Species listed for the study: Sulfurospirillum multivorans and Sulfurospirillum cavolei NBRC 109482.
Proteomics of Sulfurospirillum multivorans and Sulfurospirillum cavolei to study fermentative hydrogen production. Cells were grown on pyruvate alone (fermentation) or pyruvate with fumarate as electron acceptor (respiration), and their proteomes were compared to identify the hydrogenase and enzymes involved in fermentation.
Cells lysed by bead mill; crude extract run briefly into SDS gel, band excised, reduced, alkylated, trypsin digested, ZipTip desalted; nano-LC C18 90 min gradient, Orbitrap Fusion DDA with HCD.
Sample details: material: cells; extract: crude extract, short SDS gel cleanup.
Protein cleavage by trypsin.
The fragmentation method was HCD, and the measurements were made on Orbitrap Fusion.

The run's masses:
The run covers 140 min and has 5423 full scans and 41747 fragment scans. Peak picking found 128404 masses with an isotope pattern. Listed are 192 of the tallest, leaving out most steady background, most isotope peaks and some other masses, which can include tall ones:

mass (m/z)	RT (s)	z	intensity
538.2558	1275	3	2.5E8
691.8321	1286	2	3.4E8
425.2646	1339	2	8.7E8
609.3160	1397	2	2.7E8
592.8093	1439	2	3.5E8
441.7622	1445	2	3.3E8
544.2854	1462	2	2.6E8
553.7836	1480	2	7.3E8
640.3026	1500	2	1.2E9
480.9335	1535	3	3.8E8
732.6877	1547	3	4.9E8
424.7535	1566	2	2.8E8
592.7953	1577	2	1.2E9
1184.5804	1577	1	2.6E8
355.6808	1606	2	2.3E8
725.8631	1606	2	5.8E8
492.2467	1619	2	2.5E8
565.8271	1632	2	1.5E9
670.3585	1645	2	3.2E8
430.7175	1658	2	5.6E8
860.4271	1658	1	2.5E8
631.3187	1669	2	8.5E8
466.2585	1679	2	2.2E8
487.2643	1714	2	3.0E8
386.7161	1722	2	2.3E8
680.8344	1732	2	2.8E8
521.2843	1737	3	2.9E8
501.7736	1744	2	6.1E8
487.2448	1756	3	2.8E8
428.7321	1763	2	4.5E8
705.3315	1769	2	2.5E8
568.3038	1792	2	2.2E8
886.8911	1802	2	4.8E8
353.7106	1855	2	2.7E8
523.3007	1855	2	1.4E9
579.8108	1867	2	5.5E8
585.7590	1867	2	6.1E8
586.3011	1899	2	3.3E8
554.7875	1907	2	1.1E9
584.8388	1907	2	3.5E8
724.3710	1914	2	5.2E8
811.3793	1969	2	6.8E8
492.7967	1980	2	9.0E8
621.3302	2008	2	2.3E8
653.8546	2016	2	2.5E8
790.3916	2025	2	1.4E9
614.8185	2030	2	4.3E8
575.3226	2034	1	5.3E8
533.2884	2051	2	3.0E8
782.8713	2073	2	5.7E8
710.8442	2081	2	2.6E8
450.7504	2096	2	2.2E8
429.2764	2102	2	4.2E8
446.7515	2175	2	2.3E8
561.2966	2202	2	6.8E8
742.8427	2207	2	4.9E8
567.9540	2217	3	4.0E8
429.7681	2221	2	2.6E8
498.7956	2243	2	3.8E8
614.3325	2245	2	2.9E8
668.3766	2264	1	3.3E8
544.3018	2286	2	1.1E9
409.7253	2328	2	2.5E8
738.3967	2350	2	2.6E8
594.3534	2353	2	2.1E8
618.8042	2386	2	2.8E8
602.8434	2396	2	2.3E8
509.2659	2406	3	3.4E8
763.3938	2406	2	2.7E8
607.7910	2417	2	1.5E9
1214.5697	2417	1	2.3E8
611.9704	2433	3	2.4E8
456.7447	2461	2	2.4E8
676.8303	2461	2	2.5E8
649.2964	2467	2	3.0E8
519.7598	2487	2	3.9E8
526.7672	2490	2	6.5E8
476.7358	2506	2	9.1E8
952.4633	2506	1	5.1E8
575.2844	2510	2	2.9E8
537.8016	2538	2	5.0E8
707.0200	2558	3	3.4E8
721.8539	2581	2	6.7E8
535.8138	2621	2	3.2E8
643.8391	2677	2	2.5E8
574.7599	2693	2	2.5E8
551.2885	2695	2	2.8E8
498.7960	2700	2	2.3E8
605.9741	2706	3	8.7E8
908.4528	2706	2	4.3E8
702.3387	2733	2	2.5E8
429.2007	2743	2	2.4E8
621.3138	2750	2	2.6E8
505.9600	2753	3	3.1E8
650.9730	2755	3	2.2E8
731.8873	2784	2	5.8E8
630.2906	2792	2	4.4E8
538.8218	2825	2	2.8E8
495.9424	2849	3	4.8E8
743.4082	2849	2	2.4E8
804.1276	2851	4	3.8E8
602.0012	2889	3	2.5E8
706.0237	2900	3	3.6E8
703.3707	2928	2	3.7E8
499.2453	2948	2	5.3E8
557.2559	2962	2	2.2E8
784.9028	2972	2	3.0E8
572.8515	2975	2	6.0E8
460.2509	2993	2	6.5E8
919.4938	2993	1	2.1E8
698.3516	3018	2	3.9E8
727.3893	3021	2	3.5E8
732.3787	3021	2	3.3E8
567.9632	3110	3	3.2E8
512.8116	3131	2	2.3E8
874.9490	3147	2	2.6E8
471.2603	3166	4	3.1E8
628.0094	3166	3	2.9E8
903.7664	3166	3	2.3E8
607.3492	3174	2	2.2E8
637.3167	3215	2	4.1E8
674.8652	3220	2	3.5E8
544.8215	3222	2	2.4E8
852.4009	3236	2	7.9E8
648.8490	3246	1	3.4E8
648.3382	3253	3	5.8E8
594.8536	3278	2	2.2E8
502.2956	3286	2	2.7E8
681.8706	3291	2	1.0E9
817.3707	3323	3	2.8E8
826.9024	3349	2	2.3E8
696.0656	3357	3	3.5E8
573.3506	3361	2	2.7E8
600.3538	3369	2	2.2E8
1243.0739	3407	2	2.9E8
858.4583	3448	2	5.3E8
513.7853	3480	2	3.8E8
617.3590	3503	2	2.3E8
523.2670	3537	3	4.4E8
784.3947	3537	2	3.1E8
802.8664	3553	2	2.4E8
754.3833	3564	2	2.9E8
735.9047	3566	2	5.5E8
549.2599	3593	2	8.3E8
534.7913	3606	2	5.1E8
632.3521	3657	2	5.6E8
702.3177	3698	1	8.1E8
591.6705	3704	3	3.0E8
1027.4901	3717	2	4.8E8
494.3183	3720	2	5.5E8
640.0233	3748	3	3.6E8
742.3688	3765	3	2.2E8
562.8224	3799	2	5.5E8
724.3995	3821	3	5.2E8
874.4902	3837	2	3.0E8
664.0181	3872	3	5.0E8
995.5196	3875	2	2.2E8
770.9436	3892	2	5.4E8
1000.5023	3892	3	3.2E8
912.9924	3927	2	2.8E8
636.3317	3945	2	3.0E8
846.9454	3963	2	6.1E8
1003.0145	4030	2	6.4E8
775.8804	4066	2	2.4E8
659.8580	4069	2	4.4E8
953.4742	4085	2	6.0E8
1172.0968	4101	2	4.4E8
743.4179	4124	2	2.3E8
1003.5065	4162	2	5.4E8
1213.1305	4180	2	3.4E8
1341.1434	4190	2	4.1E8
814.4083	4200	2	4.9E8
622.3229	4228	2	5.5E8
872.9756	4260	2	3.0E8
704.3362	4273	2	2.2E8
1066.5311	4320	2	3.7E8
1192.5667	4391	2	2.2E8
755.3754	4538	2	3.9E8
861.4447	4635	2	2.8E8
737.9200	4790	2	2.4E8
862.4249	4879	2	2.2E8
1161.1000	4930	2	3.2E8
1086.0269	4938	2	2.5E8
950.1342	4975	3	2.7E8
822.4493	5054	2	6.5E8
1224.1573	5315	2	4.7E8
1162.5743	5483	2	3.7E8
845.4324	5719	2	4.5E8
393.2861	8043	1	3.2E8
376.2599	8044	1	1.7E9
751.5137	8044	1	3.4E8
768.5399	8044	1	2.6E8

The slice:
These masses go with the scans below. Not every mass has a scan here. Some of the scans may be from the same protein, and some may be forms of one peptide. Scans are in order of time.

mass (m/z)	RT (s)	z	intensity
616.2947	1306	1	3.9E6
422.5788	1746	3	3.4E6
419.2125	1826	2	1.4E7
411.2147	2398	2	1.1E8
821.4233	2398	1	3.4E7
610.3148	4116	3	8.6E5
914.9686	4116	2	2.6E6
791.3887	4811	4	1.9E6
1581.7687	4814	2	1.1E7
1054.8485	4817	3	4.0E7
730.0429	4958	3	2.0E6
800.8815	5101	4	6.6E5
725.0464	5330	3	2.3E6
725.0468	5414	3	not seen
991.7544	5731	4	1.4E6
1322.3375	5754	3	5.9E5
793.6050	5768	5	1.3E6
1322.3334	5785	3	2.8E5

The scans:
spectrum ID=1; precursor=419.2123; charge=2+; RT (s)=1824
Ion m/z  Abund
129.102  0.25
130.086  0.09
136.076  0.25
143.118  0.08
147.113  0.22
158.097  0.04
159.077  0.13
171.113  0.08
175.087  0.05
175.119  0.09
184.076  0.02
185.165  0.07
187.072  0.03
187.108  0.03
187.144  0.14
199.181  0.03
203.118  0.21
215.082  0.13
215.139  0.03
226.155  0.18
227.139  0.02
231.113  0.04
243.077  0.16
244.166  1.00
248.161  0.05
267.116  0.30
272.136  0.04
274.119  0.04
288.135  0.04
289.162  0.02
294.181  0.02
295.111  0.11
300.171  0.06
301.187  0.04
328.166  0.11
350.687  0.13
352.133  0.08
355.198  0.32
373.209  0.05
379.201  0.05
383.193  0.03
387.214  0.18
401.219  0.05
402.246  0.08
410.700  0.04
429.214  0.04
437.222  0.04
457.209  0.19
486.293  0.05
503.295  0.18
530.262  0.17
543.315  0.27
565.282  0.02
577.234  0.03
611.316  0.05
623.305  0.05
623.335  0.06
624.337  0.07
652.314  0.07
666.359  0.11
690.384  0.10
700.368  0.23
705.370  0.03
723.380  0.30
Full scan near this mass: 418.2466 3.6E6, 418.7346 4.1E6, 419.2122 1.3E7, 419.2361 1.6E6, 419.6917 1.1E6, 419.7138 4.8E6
Ion assignments:
| m/z | ion |
|---|---|
| 147.113 | y1 |
| 244.166 | y2 |
| 373.209 | y3 |
| 486.293 | y4 |
| 543.315 | y5 |
| 690.384 | y6 |
| 295.111 | b2 |
| 352.133 | b3 |
| 129.102 | y1-H2O |
| 130.086 | y1-NH3 |
| 226.155 | y2-H2O |
| 227.139 | y2-NH3 |
| 355.198 | y3-H2O |
| 231.113 | b2-CH4SO |
| 288.135 | b3-CH4SO |
| 401.219 | b4-CH4SO |
| 530.262 | b5-CH4SO |
| 267.116 | a2 |
| 387.214 | precursor-CH4SO^2 |
| 410.700 | precursor-NH3^2 |
Peptide: M[+15.9949]FGIEPK [99%]

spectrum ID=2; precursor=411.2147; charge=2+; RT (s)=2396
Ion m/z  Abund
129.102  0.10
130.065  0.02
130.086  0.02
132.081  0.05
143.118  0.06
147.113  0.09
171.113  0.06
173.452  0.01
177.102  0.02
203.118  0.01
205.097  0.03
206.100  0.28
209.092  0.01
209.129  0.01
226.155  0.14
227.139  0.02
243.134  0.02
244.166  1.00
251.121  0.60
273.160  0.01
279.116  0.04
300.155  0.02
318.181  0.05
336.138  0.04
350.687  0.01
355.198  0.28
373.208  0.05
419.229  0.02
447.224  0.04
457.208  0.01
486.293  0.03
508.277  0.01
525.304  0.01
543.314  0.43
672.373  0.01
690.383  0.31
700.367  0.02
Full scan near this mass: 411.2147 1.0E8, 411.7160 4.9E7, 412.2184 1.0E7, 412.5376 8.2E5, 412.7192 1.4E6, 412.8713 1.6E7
Against scan 1, this peptide measures about 16.00 Da lighter. Shared peaks include that scan's y1, y2, y3, y4, y5 and y6. Shifted by that mass: that scan's b2 to 279.116, b3 to 336.138.
Ion assignments:
| m/z | ion |
|---|---|
| 147.113 | y1 |
| 244.166 | y2 |
| 373.208 | y3 |
| 486.293 | y4 |
| 543.314 | y5 |
| 690.383 | y6 |
| 279.116 | b2 |
| 336.138 | b3 |
| 129.102 | y1-H2O |
| 130.086 | y1-NH3 |
| 226.155 | y2-H2O |
| 227.139 | y2-NH3 |
| 355.198 | y3-H2O |
| 525.304 | y5-H2O |
| 672.373 | y6-H2O |
| 251.121 | a2 |
| 143.118 | internal GI-CO |
| 171.113 | internal GI |
| 177.102 | internal FG-CO |
| 205.097 | internal FG |
| 243.134 | internal IE |
| 300.155 | internal GIE |
| 318.181 | internal FGI |
| 447.224 | internal FGIE |
Peptide: MFGIEPK [99%]

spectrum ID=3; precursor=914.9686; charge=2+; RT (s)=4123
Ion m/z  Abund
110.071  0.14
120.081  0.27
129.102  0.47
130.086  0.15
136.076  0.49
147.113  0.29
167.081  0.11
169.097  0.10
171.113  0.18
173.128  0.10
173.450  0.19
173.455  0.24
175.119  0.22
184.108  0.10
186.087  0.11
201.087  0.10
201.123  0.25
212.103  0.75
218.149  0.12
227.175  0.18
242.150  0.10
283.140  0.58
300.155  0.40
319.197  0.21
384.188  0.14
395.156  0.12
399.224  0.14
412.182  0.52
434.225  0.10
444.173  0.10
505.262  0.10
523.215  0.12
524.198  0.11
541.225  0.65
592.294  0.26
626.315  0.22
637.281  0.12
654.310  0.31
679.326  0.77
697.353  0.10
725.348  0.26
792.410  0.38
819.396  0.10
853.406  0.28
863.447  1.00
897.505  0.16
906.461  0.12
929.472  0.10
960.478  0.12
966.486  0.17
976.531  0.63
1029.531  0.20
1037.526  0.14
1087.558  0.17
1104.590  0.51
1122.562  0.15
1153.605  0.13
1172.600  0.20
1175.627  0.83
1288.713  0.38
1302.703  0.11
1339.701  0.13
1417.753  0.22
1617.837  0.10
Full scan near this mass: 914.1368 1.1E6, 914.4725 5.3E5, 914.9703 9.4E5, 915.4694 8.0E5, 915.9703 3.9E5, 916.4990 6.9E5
Ion assignments:
| m/z | ion |
|---|---|
| 147.113 | y1 |
| 218.149 | y2 |
| 319.197 | y3 |
| 434.225 | y4 |
| 505.262 | y5 |
| 592.294 | y6 |
| 679.326 | y7 |
| 792.410 | y8 |
| 863.447 | y9 |
| 976.531 | y10 |
| 1104.590 | y11 |
| 1175.627 | y12 |
| 1288.713 | y13 |
| 1417.753 | y14 |
| 1617.837 | y16 |
| 212.103 | b2 |
| 283.140 | b3 |
| 412.182 | b4 |
| 541.225 | b5 |
| 654.310 | b6 |
| 725.348 | b7 |
| 853.406 | b8 |
| 966.486 | b9 |
| 1037.526 | b10 |
| 129.102 | y1-H2O |
| 130.086 | y1-NH3 |
| 201.123 | y2-NH3 |
| 1087.558 | y11-NH3 |
| 395.156 | b4-NH3 |
| 523.215 | b5-H2O |
| 524.198 | b5-NH3 |
| 637.281 | b6-NH3 |
| 184.108 | a2 |
| 384.188 | a4 |
| 626.315 | a6 |
| 697.353 | a7 |
| 906.461 | precursor-NH3^2 |
| 186.087 | internal NA |
| 201.087 | internal AE |
| 242.150 | internal QI |
| 444.173 | internal NAEE |
Peptide: PNAEELAQIAISSADTAK [99%]

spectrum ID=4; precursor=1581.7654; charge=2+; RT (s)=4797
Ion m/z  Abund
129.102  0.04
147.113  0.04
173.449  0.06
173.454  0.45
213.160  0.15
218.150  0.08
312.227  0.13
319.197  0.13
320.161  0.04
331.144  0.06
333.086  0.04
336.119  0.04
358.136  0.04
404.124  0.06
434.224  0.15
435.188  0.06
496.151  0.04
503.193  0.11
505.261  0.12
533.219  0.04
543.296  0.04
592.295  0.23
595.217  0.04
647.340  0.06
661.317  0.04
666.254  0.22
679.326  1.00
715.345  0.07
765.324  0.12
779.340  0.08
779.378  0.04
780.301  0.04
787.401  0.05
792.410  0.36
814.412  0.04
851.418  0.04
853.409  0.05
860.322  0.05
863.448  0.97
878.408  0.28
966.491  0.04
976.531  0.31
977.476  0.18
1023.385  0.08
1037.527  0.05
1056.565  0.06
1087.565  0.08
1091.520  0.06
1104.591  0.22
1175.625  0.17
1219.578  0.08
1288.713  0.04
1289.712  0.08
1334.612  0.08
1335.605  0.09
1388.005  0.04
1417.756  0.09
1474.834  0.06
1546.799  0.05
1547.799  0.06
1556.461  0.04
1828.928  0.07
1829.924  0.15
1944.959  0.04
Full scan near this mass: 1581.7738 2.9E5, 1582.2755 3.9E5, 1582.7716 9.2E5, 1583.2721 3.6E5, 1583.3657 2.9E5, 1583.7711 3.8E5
Relative to scan 3, the neutral mass is about 1333.59 Da heavier. Shared peaks include that scan's y7, y8, y9, y10, y11, y12, y13 and y14.
Ion assignments:
| m/z | ion |
|---|---|
| 147.113 | y1 |
| 218.150 | y2 |
| 319.197 | y3 |
| 434.224 | y4 |
| 505.261 | y5 |
| 592.295 | y6 |
| 679.326 | y7 |
| 792.410 | y8 |
| 863.448 | y9 |
| 976.531 | y10 |
| 1104.591 | y11 |
| 1175.625 | y12 |
| 1288.713 | y13 |
| 1417.756 | y14 |
| 1546.799 | y15 |
| 1828.928 | y18 |
| 213.160 | b2 |
| 312.227 | b3 |
| 647.340 | b6 |
| 878.408 | b8 |
| 977.476 | b9 |
| 1091.520 | b10 |
| 1219.578 | b11 |
| 1334.612 | b12 |
| 129.102 | y1-H2O |
| 661.317 | y7-H2O |
| 1087.565 | y11-NH3 |
| 320.161 | internal VYG |
| 331.144 | internal C[+57.0215]AV |
| 333.086 | internal GDC[+57.0215] |
| 336.119 | internal YGD |
| 358.136 | internal NQD |
| 404.124 | internal GDC[+57.0215]A |
| 435.188 | internal VYGD |
| 496.151 | internal YGDC[+57.0215] |
| 1335.605 | b12 13C |
| 1547.799 | y15 13C |
| 1829.924 | y18 13C |
Peptide: VLVYGDC[+57.0215]AVNQDPNAEELAQIAISSADTAK [99%]

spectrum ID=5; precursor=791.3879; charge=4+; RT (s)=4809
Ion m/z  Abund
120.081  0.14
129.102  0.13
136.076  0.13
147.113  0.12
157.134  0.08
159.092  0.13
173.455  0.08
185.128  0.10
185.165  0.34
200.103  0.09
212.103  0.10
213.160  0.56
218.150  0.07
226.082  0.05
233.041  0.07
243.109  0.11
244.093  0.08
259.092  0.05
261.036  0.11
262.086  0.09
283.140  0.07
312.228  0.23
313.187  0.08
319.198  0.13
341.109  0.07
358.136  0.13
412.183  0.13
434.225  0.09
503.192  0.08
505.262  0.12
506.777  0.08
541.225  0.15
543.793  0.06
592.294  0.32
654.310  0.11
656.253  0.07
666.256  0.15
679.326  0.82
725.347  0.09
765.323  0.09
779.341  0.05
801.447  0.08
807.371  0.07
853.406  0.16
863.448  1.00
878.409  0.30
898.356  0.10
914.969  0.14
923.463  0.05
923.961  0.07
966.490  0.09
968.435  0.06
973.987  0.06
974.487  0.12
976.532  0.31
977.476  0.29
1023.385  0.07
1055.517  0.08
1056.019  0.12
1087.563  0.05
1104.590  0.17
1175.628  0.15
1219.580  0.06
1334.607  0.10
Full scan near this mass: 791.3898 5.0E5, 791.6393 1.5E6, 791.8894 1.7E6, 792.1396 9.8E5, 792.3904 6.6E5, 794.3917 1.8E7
Same neutral mass as scan 4, at another charge and at about the same time. Shared peaks include scan 4's y4, y5, y6, y7, y9, y10, y11 and y12.
Ion assignments:
| m/z | ion |
|---|---|
| 147.113 | y1 |
| 218.150 | y2 |
| 319.198 | y3 |
| 434.225 | y4 |
| 505.262 | y5 |
| 592.294 | y6 |
| 679.326 | y7 |
| 863.448 | y9 |
| 976.532 | y10 |
| 1104.590 | y11 |
| 1175.628 | y12 |
| 914.969 | y18^2 |
| 213.160 | b2 |
| 312.228 | b3 |
| 807.371 | b7 |
| 878.409 | b8 |
| 977.476 | b9 |
| 1219.580 | b11 |
| 1334.607 | b12 |
| 129.102 | y1-H2O |
| 1087.563 | y11-NH3 |
| 543.793 | y11-H2O^2 |
| 185.165 | a2 |
| 157.134 | internal LA-CO |
| 185.128 | internal LA |
| 200.103 | internal AQ |
| 212.103 | internal PN |
| 243.109 | internal NQ |
| 244.093 | internal QD |
| 259.092 | internal EE |
| 283.140 | internal PNA |
| 313.187 | internal LAQ |
| 358.136 | internal NQD |
| 412.183 | internal PNAE |
| 541.225 | internal PNAEE |
| 654.310 | internal PNAEEL |
| 136.076 | imm(Y) |
Peptide: VLVYGDC[+57.0215]AVNQDPNAEELAQIAISSADTAK [99%]

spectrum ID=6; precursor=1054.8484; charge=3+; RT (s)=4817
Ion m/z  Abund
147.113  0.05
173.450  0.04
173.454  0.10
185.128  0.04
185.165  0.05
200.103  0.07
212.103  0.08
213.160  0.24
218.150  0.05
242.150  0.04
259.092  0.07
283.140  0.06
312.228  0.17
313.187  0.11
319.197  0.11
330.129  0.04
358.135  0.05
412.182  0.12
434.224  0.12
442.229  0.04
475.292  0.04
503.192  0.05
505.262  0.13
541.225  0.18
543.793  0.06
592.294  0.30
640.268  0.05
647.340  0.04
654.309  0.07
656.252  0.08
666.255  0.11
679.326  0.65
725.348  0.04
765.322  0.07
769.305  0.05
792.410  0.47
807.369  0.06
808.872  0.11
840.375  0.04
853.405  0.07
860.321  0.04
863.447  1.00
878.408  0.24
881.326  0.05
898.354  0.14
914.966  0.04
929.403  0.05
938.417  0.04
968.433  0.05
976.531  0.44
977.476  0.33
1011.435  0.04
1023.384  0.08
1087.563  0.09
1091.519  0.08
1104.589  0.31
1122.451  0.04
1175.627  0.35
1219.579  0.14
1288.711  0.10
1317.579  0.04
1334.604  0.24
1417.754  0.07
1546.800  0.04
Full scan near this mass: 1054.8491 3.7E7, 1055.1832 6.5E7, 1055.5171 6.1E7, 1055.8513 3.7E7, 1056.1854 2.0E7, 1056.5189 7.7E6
Same neutral mass as scan 5, at another charge and at about the same time. The peaks in common include that scan's y5, y6, y7, y9, y10, y11, y12 and y18^2.
Ion assignments:
| m/z | ion |
|---|---|
| 147.113 | y1 |
| 218.150 | y2 |
| 319.197 | y3 |
| 434.224 | y4 |
| 505.262 | y5 |
| 592.294 | y6 |
| 679.326 | y7 |
| 792.410 | y8 |
| 863.447 | y9 |
| 976.531 | y10 |
| 1104.589 | y11 |
| 1175.627 | y12 |
| 1288.711 | y13 |
| 1417.754 | y14 |
| 1546.800 | y15 |
| 914.966 | y18^2 |
| 213.160 | b2 |
| 312.228 | b3 |
| 475.292 | b4 |
| 647.340 | b6 |
| 807.369 | b7 |
| 878.408 | b8 |
| 977.476 | b9 |
| 1091.519 | b10 |
| 1219.579 | b11 |
| 1334.604 | b12 |
| 1087.563 | y11-NH3 |
| 543.793 | y11-H2O^2 |
| 1317.579 | b12-NH3 |
| 185.165 | a2 |
| 185.128 | internal LA |
| 200.103 | internal AQ |
| 212.103 | internal PN |
| 242.150 | internal QI |
| 259.092 | internal EE |
| 283.140 | internal PNA |
| 313.187 | internal LAQ |
| 330.129 | internal AEE |
| 358.135 | internal NQD |
| 412.182 | internal PNAE |
| 442.229 | internal ELAQ |
| 541.225 | internal PNAEE |
| 654.309 | internal PNAEEL |
Peptide: VLVYGDC[+57.0215]AVNQDPNAEELAQIAISSADTAK [99%]

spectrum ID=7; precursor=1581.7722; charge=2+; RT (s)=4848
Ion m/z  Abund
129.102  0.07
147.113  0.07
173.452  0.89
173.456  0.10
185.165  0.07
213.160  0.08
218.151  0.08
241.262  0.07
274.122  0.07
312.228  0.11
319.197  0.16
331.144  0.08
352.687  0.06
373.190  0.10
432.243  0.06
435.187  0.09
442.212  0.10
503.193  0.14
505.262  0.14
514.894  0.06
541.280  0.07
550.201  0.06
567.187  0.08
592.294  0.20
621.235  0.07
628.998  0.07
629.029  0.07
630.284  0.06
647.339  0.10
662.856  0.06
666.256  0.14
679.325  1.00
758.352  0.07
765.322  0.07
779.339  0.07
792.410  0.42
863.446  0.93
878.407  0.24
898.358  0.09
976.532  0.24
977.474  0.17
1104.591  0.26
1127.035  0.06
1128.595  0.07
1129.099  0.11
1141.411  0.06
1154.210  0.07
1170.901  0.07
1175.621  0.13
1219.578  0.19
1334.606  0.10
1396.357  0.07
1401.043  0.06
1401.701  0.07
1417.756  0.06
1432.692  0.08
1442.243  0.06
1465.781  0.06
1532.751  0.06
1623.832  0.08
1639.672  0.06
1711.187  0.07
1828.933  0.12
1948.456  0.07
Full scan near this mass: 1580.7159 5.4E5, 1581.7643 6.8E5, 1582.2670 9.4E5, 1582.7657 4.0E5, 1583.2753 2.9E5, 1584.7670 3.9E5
The same neutral mass as scan 6, at another charge. Shared peaks include that scan's y6, y7, y8, y9, y10, y11, y12 and y14.
Ion assignments:
| m/z | ion |
|---|---|
| 147.113 | y1 |
| 218.151 | y2 |
| 319.197 | y3 |
| 505.262 | y5 |
| 592.294 | y6 |
| 679.325 | y7 |
| 792.410 | y8 |
| 863.446 | y9 |
| 976.532 | y10 |
| 1104.591 | y11 |
| 1175.621 | y12 |
| 1417.756 | y14 |
| 1828.933 | y18 |
| 213.160 | b2 |
| 312.228 | b3 |
| 647.339 | b6 |
| 878.407 | b8 |
| 977.474 | b9 |
| 1219.578 | b11 |
| 1334.606 | b12 |
| 129.102 | y1-H2O |
| 185.165 | a2 |
| 331.144 | internal C[+57.0215]AV |
| 435.187 | internal VYGD |
Peptide: VLVYGDC[+57.0215]AVNQDPNAEELAQIAISSADTAK [99%]

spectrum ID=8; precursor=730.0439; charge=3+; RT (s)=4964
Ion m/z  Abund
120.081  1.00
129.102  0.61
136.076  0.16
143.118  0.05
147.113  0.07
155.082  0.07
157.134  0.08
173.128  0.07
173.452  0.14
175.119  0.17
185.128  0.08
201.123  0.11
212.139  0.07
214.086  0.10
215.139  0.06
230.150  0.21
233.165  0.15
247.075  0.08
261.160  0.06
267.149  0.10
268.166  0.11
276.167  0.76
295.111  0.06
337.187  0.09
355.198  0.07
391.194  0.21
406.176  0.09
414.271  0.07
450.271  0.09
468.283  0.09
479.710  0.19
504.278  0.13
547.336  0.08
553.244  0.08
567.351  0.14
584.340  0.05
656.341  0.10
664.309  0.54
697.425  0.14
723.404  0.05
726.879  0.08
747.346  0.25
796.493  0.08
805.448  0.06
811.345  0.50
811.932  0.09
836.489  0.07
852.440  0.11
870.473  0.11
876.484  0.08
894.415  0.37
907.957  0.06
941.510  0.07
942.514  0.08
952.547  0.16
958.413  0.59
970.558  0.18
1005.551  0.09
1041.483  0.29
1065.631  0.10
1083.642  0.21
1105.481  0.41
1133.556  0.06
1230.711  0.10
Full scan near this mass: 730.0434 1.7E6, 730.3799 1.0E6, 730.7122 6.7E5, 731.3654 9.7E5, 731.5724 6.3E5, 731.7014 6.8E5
Ion assignments:
| m/z | ion |
|---|---|
| 175.119 | y1 |
| 276.167 | y2 |
| 391.194 | y3 |
| 504.278 | y4 |
| 664.309 | y5 |
| 811.345 | y6 |
| 406.176 | y6^2 |
| 958.413 | y7 |
| 479.710 | y7^2 |
| 1105.481 | y8 |
| 553.244 | y8^2 |
| 230.150 | b2 |
| 584.340 | b6 |
| 697.425 | b7 |
| 796.493 | b8 |
| 970.558 | b10 |
| 1083.642 | b11 |
| 1230.711 | b12 |
| 747.346 | y6-CH4SO |
| 894.415 | y7-CH4SO |
| 1041.483 | y8-CH4SO |
| 212.139 | b2-H2O |
| 952.547 | b10-H2O |
| 1065.631 | b11-H2O |
| 155.082 | internal PG |
| 173.128 | internal IS-CO |
| 201.123 | internal IS |
| 233.165 | internal LF-CO |
| 261.160 | internal LF |
| 268.166 | internal PGI |
| 295.111 | internal FM[+15.9949] |
| 355.198 | internal PGIS |
| 468.283 | internal PGISI |
| 567.351 | internal PGISIV |
| 120.081 | imm(F) |
Peptide: TKPGISIVSSLFFM[+15.9949]C[+57.0215]LDTR [99%]

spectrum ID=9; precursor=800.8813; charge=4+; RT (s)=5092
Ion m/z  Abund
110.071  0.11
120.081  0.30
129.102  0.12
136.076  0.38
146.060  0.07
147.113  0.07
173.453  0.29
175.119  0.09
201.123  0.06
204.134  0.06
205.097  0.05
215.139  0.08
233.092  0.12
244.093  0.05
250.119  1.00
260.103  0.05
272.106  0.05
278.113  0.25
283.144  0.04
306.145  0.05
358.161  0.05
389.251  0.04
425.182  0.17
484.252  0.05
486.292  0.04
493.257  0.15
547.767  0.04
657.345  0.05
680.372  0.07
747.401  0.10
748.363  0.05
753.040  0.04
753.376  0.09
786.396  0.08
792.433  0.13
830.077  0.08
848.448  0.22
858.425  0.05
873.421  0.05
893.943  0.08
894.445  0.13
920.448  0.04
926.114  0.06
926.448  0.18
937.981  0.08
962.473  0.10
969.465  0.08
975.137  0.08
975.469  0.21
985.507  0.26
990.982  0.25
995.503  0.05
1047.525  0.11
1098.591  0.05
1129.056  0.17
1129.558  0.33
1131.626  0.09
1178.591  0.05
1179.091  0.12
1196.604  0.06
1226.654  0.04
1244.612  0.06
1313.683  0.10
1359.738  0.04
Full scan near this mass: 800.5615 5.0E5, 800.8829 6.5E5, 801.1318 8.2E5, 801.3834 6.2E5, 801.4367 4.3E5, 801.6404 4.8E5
Ion assignments:
| m/z | ion |
|---|---|
| 175.119 | y1 |
| 389.251 | y3 |
| 747.401 | y6 |
| 848.448 | y7 |
| 985.507 | y8 |
| 493.257 | y8^2 |
| 1098.591 | y9 |
| 1226.654 | y11 |
| 1313.683 | y12 |
| 657.345 | y12^2 |
| 858.425 | y16^2 |
| 893.943 | y17^2 |
| 962.473 | y18^2 |
| 990.982 | y19^2 |
| 1047.525 | y20^2 |
| 1129.056 | y21^2 |
| 753.040 | y21^3 |
| 1178.591 | y22^2 |
| 873.421 | y24^3 |
| 926.114 | y26^3 |
| 975.137 | y27^3 |
| 278.113 | b2 |
| 425.182 | b3 |
| 484.252 | y8-H2O^2 |
| 260.103 | b2-H2O |
| 250.119 | a2 |
| 205.097 | internal FG |
| 215.139 | internal TI |
| 244.093 | internal ADG |
| 306.145 | internal FGT |
| 110.071 | imm(H) |
| 120.081 | imm(F) |
| 136.076 | imm(Y) |
| 753.376 | y21^3 13C |
| 894.445 | y17^2 13C |
| 926.448 | y26^3 13C |
| 975.469 | y27^3 13C |
| 1129.558 | y21^2 13C |
| 1179.091 | y22^2 13C |
Peptide: NYFGTMMVYLGHADGMVSGAIHTTQETIR [99%]

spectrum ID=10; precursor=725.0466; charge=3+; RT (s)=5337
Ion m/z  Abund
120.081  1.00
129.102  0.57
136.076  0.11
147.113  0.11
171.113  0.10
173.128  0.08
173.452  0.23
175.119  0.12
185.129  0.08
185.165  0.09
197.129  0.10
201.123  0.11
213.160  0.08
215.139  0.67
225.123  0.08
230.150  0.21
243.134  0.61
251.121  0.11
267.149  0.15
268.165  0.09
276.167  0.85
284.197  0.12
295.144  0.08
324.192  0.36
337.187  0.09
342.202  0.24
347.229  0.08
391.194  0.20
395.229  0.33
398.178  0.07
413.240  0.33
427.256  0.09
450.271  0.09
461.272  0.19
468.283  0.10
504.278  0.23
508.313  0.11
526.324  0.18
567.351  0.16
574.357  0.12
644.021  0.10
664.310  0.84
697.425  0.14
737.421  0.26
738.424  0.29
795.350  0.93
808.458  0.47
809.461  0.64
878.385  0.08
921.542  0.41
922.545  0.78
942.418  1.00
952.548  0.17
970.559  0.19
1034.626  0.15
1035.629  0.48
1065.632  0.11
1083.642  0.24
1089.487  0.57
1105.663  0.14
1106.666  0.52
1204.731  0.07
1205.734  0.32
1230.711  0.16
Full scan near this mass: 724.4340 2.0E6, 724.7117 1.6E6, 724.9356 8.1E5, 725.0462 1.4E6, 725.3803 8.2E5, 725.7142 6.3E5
Ion assignments:
| m/z | ion |
|---|---|
| 175.119 | y1 |
| 276.167 | y2 |
| 391.194 | y3 |
| 504.278 | y4 |
| 664.310 | y5 |
| 795.350 | y6 |
| 398.178 | y6^2 |
| 942.418 | y7 |
| 1089.487 | y8 |
| 230.150 | b2 |
| 697.425 | b7 |
| 970.559 | b10 |
| 1083.642 | b11 |
| 1230.711 | b12 |
| 952.548 | b10-H2O |
| 1065.632 | b11-H2O |
| 268.165 | internal PGI |
| 468.283 | internal PGISI |
| 567.351 | internal PGISIV |
| 120.081 | imm(F) |
Peptide: TKPGISIVSSLFFMC[+57.0215]LDTR with an M+1 precursor [99%]

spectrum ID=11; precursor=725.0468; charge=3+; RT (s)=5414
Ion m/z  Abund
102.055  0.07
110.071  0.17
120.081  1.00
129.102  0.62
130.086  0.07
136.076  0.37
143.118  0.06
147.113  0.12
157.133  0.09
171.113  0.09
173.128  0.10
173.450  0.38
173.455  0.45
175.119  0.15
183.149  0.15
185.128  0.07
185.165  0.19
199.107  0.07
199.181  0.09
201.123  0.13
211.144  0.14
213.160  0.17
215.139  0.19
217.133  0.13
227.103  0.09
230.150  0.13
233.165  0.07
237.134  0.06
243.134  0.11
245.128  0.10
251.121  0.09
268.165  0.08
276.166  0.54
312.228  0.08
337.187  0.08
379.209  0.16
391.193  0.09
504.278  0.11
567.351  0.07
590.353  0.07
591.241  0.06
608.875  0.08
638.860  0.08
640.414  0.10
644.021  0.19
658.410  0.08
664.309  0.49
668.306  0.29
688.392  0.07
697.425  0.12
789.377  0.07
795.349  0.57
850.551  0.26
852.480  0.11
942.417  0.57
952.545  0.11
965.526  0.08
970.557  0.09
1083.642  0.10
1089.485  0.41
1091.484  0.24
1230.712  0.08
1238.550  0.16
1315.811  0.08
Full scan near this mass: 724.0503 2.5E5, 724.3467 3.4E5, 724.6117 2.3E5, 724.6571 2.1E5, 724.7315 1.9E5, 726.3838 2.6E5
Ion assignments:
| m/z | ion |
|---|---|
| 175.119 | y1 |
| 276.166 | y2 |
| 391.193 | y3 |
| 504.278 | y4 |
| 664.309 | y5 |
| 795.349 | y6 |
| 942.417 | y7 |
| 1089.485 | y8 |
| 230.150 | b2 |
| 697.425 | b7 |
| 970.557 | b10 |
| 1083.642 | b11 |
| 1230.712 | b12 |
| 952.545 | b10-H2O |
| 268.165 | internal PGI |
| 567.351 | internal PGISIV |
| 120.081 | imm(F) |
Peptide: TKPGISIVSSLFFMC[+57.0215]LDTR with an M+1 precursor [99%]

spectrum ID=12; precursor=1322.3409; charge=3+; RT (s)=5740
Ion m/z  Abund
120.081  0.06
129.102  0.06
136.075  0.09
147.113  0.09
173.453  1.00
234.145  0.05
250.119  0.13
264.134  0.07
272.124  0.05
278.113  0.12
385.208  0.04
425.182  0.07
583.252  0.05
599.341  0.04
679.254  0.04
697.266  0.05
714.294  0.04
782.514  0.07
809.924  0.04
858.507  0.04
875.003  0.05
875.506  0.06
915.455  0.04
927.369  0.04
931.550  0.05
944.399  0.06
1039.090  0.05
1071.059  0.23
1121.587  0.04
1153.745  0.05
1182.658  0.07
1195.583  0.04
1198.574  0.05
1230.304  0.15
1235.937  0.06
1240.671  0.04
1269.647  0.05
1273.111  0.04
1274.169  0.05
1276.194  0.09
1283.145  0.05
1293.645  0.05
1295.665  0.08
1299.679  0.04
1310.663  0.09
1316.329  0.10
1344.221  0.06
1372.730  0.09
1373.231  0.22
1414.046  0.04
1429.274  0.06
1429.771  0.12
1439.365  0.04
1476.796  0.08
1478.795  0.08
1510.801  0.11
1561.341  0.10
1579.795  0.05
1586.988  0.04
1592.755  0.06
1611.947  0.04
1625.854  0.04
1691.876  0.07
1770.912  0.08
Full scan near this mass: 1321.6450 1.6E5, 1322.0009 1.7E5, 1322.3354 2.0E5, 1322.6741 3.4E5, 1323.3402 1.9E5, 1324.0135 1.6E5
Ion assignments:
| m/z | ion |
|---|---|
| 147.113 | y1 |
| 782.514 | y7 |
| 1611.947 | y14 |
| 875.003 | y15^2 |
| 931.550 | y16^2 |
| 1039.090 | y19^2 |
| 1182.658 | y22^2 |
| 1344.221 | y25^2 |
| 1372.730 | y26^2 |
| 1429.274 | y27^2 |
| 1510.801 | y28^2 |
| 1625.854 | y30^2 |
| 278.113 | b2 |
| 425.182 | b3 |
| 583.252 | b5 |
| 714.294 | b6 |
| 944.399 | b8 |
| 129.102 | y1-H2O |
| 697.266 | b6-NH3 |
| 927.369 | b8-NH3 |
| 250.119 | a2 |
| 1316.329 | precursor-NH3^3 |
| 120.081 | imm(F) |
| 136.075 | imm(Y) |
| 875.506 | y15^2 13C |
| 1373.231 | y26^2 13C |
| 1429.771 | y27^2 13C |
Peptide: NYFGTMMVYLGHADGMVSGAIHTTQETIRPALQIIK with an M+1 precursor [90%]

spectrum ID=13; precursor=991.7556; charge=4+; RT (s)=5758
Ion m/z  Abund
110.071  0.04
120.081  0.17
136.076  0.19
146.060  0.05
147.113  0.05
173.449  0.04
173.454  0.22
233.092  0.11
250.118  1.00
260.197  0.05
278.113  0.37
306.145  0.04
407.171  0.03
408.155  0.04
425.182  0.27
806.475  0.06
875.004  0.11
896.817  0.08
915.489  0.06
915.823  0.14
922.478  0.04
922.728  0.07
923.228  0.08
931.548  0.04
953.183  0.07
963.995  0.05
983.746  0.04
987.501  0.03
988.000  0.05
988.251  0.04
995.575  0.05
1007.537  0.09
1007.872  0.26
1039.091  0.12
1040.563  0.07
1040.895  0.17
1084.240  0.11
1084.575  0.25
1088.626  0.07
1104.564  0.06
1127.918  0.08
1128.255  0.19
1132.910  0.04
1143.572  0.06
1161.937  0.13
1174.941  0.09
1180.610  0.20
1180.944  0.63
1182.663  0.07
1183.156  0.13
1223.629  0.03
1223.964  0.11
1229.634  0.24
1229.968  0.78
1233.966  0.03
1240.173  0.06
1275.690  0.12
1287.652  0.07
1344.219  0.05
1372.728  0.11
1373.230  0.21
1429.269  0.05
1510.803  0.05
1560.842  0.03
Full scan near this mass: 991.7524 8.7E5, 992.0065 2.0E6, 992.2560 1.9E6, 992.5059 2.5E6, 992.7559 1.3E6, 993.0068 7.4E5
Compared with scan 9, the neutral mass is about 763.50 Da heavier. Recurring here: scan 9's b2 and b3. Moved by the same mass, divided by the ion's charge: that scan's y8^2 to 875.004 (y15^2 here), y12^2 to 1039.091 (y19^2 here), y16^2 to 1240.173 (y23^2 here), y17^2 to 1275.690 (y24^2 here), y18^2 to 1344.219 (y25^2 here).
Ion assignments:
| m/z | ion |
|---|---|
| 147.113 | y1 |
| 260.197 | y2 |
| 806.475 | y14^2 |
| 875.004 | y15^2 |
| 931.548 | y16^2 |
| 995.575 | y18^2 |
| 1039.091 | y19^2 |
| 1088.626 | y20^2 |
| 1182.663 | y22^2 |
| 1240.173 | y23^2 |
| 1275.690 | y24^2 |
| 1344.219 | y25^2 |
| 1372.728 | y26^2 |
| 915.489 | y26^3 |
| 1429.269 | y27^2 |
| 953.183 | y27^3 |
| 1510.803 | y28^2 |
| 1007.537 | y28^3 |
| 1040.563 | y29^3 |
| 1084.240 | y30^3 |
| 1127.918 | y31^3 |
| 1180.610 | y33^3 |
| 1229.634 | y34^3 |
| 922.478 | y34^4 |
| 278.113 | b2 |
| 425.182 | b3 |
| 407.171 | b3-H2O |
| 408.155 | b3-NH3 |
| 250.118 | a2 |
| 987.501 | precursor-NH3^4 |
| 306.145 | internal FGT |
| 110.071 | imm(H) |
| 120.081 | imm(F) |
| 136.076 | imm(Y) |
| 915.823 | y26^3 13C |
| 922.728 | y34^4 13C |
| 1007.872 | y28^3 13C |
| 1040.895 | y29^3 13C |
| 1084.575 | y30^3 13C |
| 1128.255 | y31^3 13C |
| 1180.944 | y33^3 13C |
| 1183.156 | y22^2 13C |
| 1229.968 | y34^3 13C |
| 1373.230 | y26^2 13C |
Peptide: NYFGTMMVYLGHADGMVSGAIHTTQETIRPALQIIK [99%]

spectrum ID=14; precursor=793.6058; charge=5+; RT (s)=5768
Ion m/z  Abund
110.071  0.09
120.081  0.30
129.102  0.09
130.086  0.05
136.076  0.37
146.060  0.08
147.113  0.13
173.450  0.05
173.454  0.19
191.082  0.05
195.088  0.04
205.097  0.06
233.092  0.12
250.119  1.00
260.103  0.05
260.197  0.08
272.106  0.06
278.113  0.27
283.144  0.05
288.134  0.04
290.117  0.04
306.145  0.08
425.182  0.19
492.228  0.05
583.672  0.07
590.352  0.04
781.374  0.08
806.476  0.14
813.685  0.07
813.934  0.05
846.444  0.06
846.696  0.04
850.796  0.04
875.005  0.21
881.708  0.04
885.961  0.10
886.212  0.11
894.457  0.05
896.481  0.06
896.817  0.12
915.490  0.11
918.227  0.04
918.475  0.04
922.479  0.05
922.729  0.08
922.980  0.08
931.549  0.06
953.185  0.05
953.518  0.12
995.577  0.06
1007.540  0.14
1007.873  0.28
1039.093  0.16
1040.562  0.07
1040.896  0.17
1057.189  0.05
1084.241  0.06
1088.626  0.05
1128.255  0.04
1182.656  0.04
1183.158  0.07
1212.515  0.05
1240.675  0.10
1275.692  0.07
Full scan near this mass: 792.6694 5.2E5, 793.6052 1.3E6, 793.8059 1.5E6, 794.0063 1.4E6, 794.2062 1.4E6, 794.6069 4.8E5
The same neutral mass as scan 13, in a different charge state and at about the same time. The peaks in common include scan 13's y20^2, y22^2, y24^2, y26^3, y27^3, y28^3, y29^3 and y30^3.
Ion assignments:
| m/z | ion |
|---|---|
| 147.113 | y1 |
| 260.197 | y2 |
| 806.476 | y14^2 |
| 875.005 | y15^2 |
| 583.672 | y15^3 |
| 931.549 | y16^2 |
| 995.577 | y18^2 |
| 1039.093 | y19^2 |
| 1088.626 | y20^2 |
| 1182.656 | y22^2 |
| 1275.692 | y24^2 |
| 850.796 | y24^3 |
| 896.481 | y25^3 |
| 915.490 | y26^3 |
| 953.185 | y27^3 |
| 1007.540 | y28^3 |
| 1040.562 | y29^3 |
| 1084.241 | y30^3 |
| 278.113 | b2 |
| 425.182 | b3 |
| 129.102 | y1-H2O |
| 130.086 | y1-NH3 |
| 260.103 | b2-H2O |
| 250.119 | a2 |
| 195.088 | internal GH |
| 205.097 | internal FG |
| 272.106 | internal GTM-H2O |
| 288.134 | internal FGT-H2O |
| 290.117 | internal GTM |
| 306.145 | internal FGT |
| 110.071 | imm(H) |
| 120.081 | imm(F) |
| 136.076 | imm(Y) |
| 896.817 | y25^3 13C |
| 953.518 | y27^3 13C |
| 1007.873 | y28^3 13C |
| 1040.896 | y29^3 13C |
| 1183.158 | y22^2 13C |
Peptide: NYFGTMMVYLGHADGMVSGAIHTTQETIRPALQIIK [99%]

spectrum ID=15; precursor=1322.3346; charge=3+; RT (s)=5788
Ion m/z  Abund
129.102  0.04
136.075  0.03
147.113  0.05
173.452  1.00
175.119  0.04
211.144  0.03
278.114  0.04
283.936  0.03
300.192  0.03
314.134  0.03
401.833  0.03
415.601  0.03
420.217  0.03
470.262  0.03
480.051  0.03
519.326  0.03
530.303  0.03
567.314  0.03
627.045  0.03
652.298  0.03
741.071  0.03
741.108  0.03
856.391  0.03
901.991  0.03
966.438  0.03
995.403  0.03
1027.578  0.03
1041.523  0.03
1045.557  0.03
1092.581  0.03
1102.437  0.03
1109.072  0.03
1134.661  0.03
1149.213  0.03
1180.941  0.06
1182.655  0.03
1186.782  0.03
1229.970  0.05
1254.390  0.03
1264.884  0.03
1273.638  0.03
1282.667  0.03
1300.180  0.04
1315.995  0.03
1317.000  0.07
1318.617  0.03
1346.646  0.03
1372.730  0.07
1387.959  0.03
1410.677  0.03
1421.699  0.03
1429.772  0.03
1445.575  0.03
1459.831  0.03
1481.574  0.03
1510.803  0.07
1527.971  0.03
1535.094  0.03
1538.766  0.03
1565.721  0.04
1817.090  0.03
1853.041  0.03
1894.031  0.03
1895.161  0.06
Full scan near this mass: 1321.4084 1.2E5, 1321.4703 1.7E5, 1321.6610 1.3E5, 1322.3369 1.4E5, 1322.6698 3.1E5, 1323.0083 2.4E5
Ion assignments:
| m/z | ion |
|---|---|
| 147.113 | y1 |
| 1182.655 | y22^2 |
| 1372.730 | y26^2 |
| 1510.803 | y28^2 |
| 278.114 | b2 |
| 129.102 | y1-H2O |
| 1315.995 | precursor-H2O^3 |
| 136.075 | imm(Y) |
Peptide: NYFGTMMVYLGHADGMVSGAIHTTQETIRPALQIIK with an M+1 precursor [60%]; something else [40%]

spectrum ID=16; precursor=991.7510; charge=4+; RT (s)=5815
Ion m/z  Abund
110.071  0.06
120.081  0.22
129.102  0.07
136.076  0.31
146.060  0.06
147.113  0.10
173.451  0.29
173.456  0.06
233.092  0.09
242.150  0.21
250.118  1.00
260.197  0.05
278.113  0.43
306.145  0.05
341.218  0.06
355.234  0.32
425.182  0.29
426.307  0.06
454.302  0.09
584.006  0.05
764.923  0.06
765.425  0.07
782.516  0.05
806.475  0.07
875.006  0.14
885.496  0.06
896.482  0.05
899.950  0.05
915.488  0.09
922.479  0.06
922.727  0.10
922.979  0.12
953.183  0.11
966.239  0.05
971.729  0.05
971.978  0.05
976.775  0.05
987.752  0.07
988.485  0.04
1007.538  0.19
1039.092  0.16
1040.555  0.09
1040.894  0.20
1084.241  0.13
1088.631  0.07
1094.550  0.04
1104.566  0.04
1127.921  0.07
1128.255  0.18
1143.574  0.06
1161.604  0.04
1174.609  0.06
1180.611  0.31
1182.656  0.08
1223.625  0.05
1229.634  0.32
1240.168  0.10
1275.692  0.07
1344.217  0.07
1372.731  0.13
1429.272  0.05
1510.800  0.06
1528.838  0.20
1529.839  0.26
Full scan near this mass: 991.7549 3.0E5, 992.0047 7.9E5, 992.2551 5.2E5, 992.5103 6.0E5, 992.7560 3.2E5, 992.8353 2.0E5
The same neutral mass as scan 14, at another charge. Recurring here: that scan's y22^2, y24^2, y25^3, y26^3, y27^3, y28^3, y29^3 and y30^3.
Ion assignments:
| m/z | ion |
|---|---|
| 147.113 | y1 |
| 260.197 | y2 |
| 782.516 | y7 |
| 806.475 | y14^2 |
| 875.006 | y15^2 |
| 1039.092 | y19^2 |
| 1088.631 | y20^2 |
| 1182.656 | y22^2 |
| 1240.168 | y23^2 |
| 1275.692 | y24^2 |
| 1344.217 | y25^2 |
| 896.482 | y25^3 |
| 1372.731 | y26^2 |
| 915.488 | y26^3 |
| 1429.272 | y27^2 |
| 953.183 | y27^3 |
| 1510.800 | y28^2 |
| 1007.538 | y28^3 |
| 1040.555 | y29^3 |
| 1084.241 | y30^3 |
| 1127.921 | y31^3 |
| 1161.604 | y32^3 |
| 1180.611 | y33^3 |
| 1229.634 | y34^3 |
| 922.479 | y34^4 |
| 278.113 | b2 |
| 425.182 | b3 |
| 129.102 | y1-H2O |
| 250.118 | a2 |
| 242.150 | internal LQ |
| 306.145 | internal FGT |
| 355.234 | internal LQI |
| 110.071 | imm(H) |
| 120.081 | imm(F) |
| 136.076 | imm(Y) |
| 922.727 | y34^4 13C |
| 922.979 | y34^4 13C2 |
| 1040.894 | y29^3 13C |
| 1128.255 | y31^3 13C |
Peptide: NYFGTMMVYLGHADGMVSGAIHTTQETIRPALQIIK [99%]

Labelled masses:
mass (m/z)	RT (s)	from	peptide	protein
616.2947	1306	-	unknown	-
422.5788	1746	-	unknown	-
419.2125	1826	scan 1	M[+15.9949]FGIEPK	pta
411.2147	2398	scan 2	MFGIEPK	pta
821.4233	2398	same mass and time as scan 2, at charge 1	MFGIEPK	pta
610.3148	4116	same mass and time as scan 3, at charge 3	PNAEELAQIAISSADTAK	pta
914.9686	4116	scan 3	PNAEELAQIAISSADTAK	pta
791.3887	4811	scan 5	VLVYGDC[+57.0215]AVNQDPNAEELAQIAISSADTAK	pta
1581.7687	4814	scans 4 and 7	VLVYGDC[+57.0215]AVNQDPNAEELAQIAISSADTAK	pta
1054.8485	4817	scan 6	VLVYGDC[+57.0215]AVNQDPNAEELAQIAISSADTAK	pta
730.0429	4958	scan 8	TKPGISIVSSLFFM[+15.9949]C[+57.0215]LDTR	pta
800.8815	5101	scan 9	NYFGTMMVYLGHADGMVSGAIHTTQETIR	pta
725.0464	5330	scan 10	TKPGISIVSSLFFMC[+57.0215]LDTR with an M+1 precursor	pta
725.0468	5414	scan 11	TKPGISIVSSLFFMC[+57.0215]LDTR with an M+1 precursor	pta
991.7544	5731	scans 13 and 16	NYFGTMMVYLGHADGMVSGAIHTTQETIRPALQIIK	pta
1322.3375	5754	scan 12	NYFGTMMVYLGHADGMVSGAIHTTQETIRPALQIIK with an M+1 precursor	pta
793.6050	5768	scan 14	NYFGTMMVYLGHADGMVSGAIHTTQETIRPALQIIK	pta
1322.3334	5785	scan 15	NYFGTMMVYLGHADGMVSGAIHTTQETIRPALQIIK with an M+1 precursor (uncertain)	pta, if the peptide is right

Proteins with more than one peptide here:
- Scans 1, 2, 3, 4, 5, 6, 7, 8, 9, 10, 11, 12, 13, 14 and 16: 6 peptides of Phosphate acetyltransferase (pta, A0AA86DY27). These scans cover residues 478-569 of its 702 residues. Scan 15 may belong here too.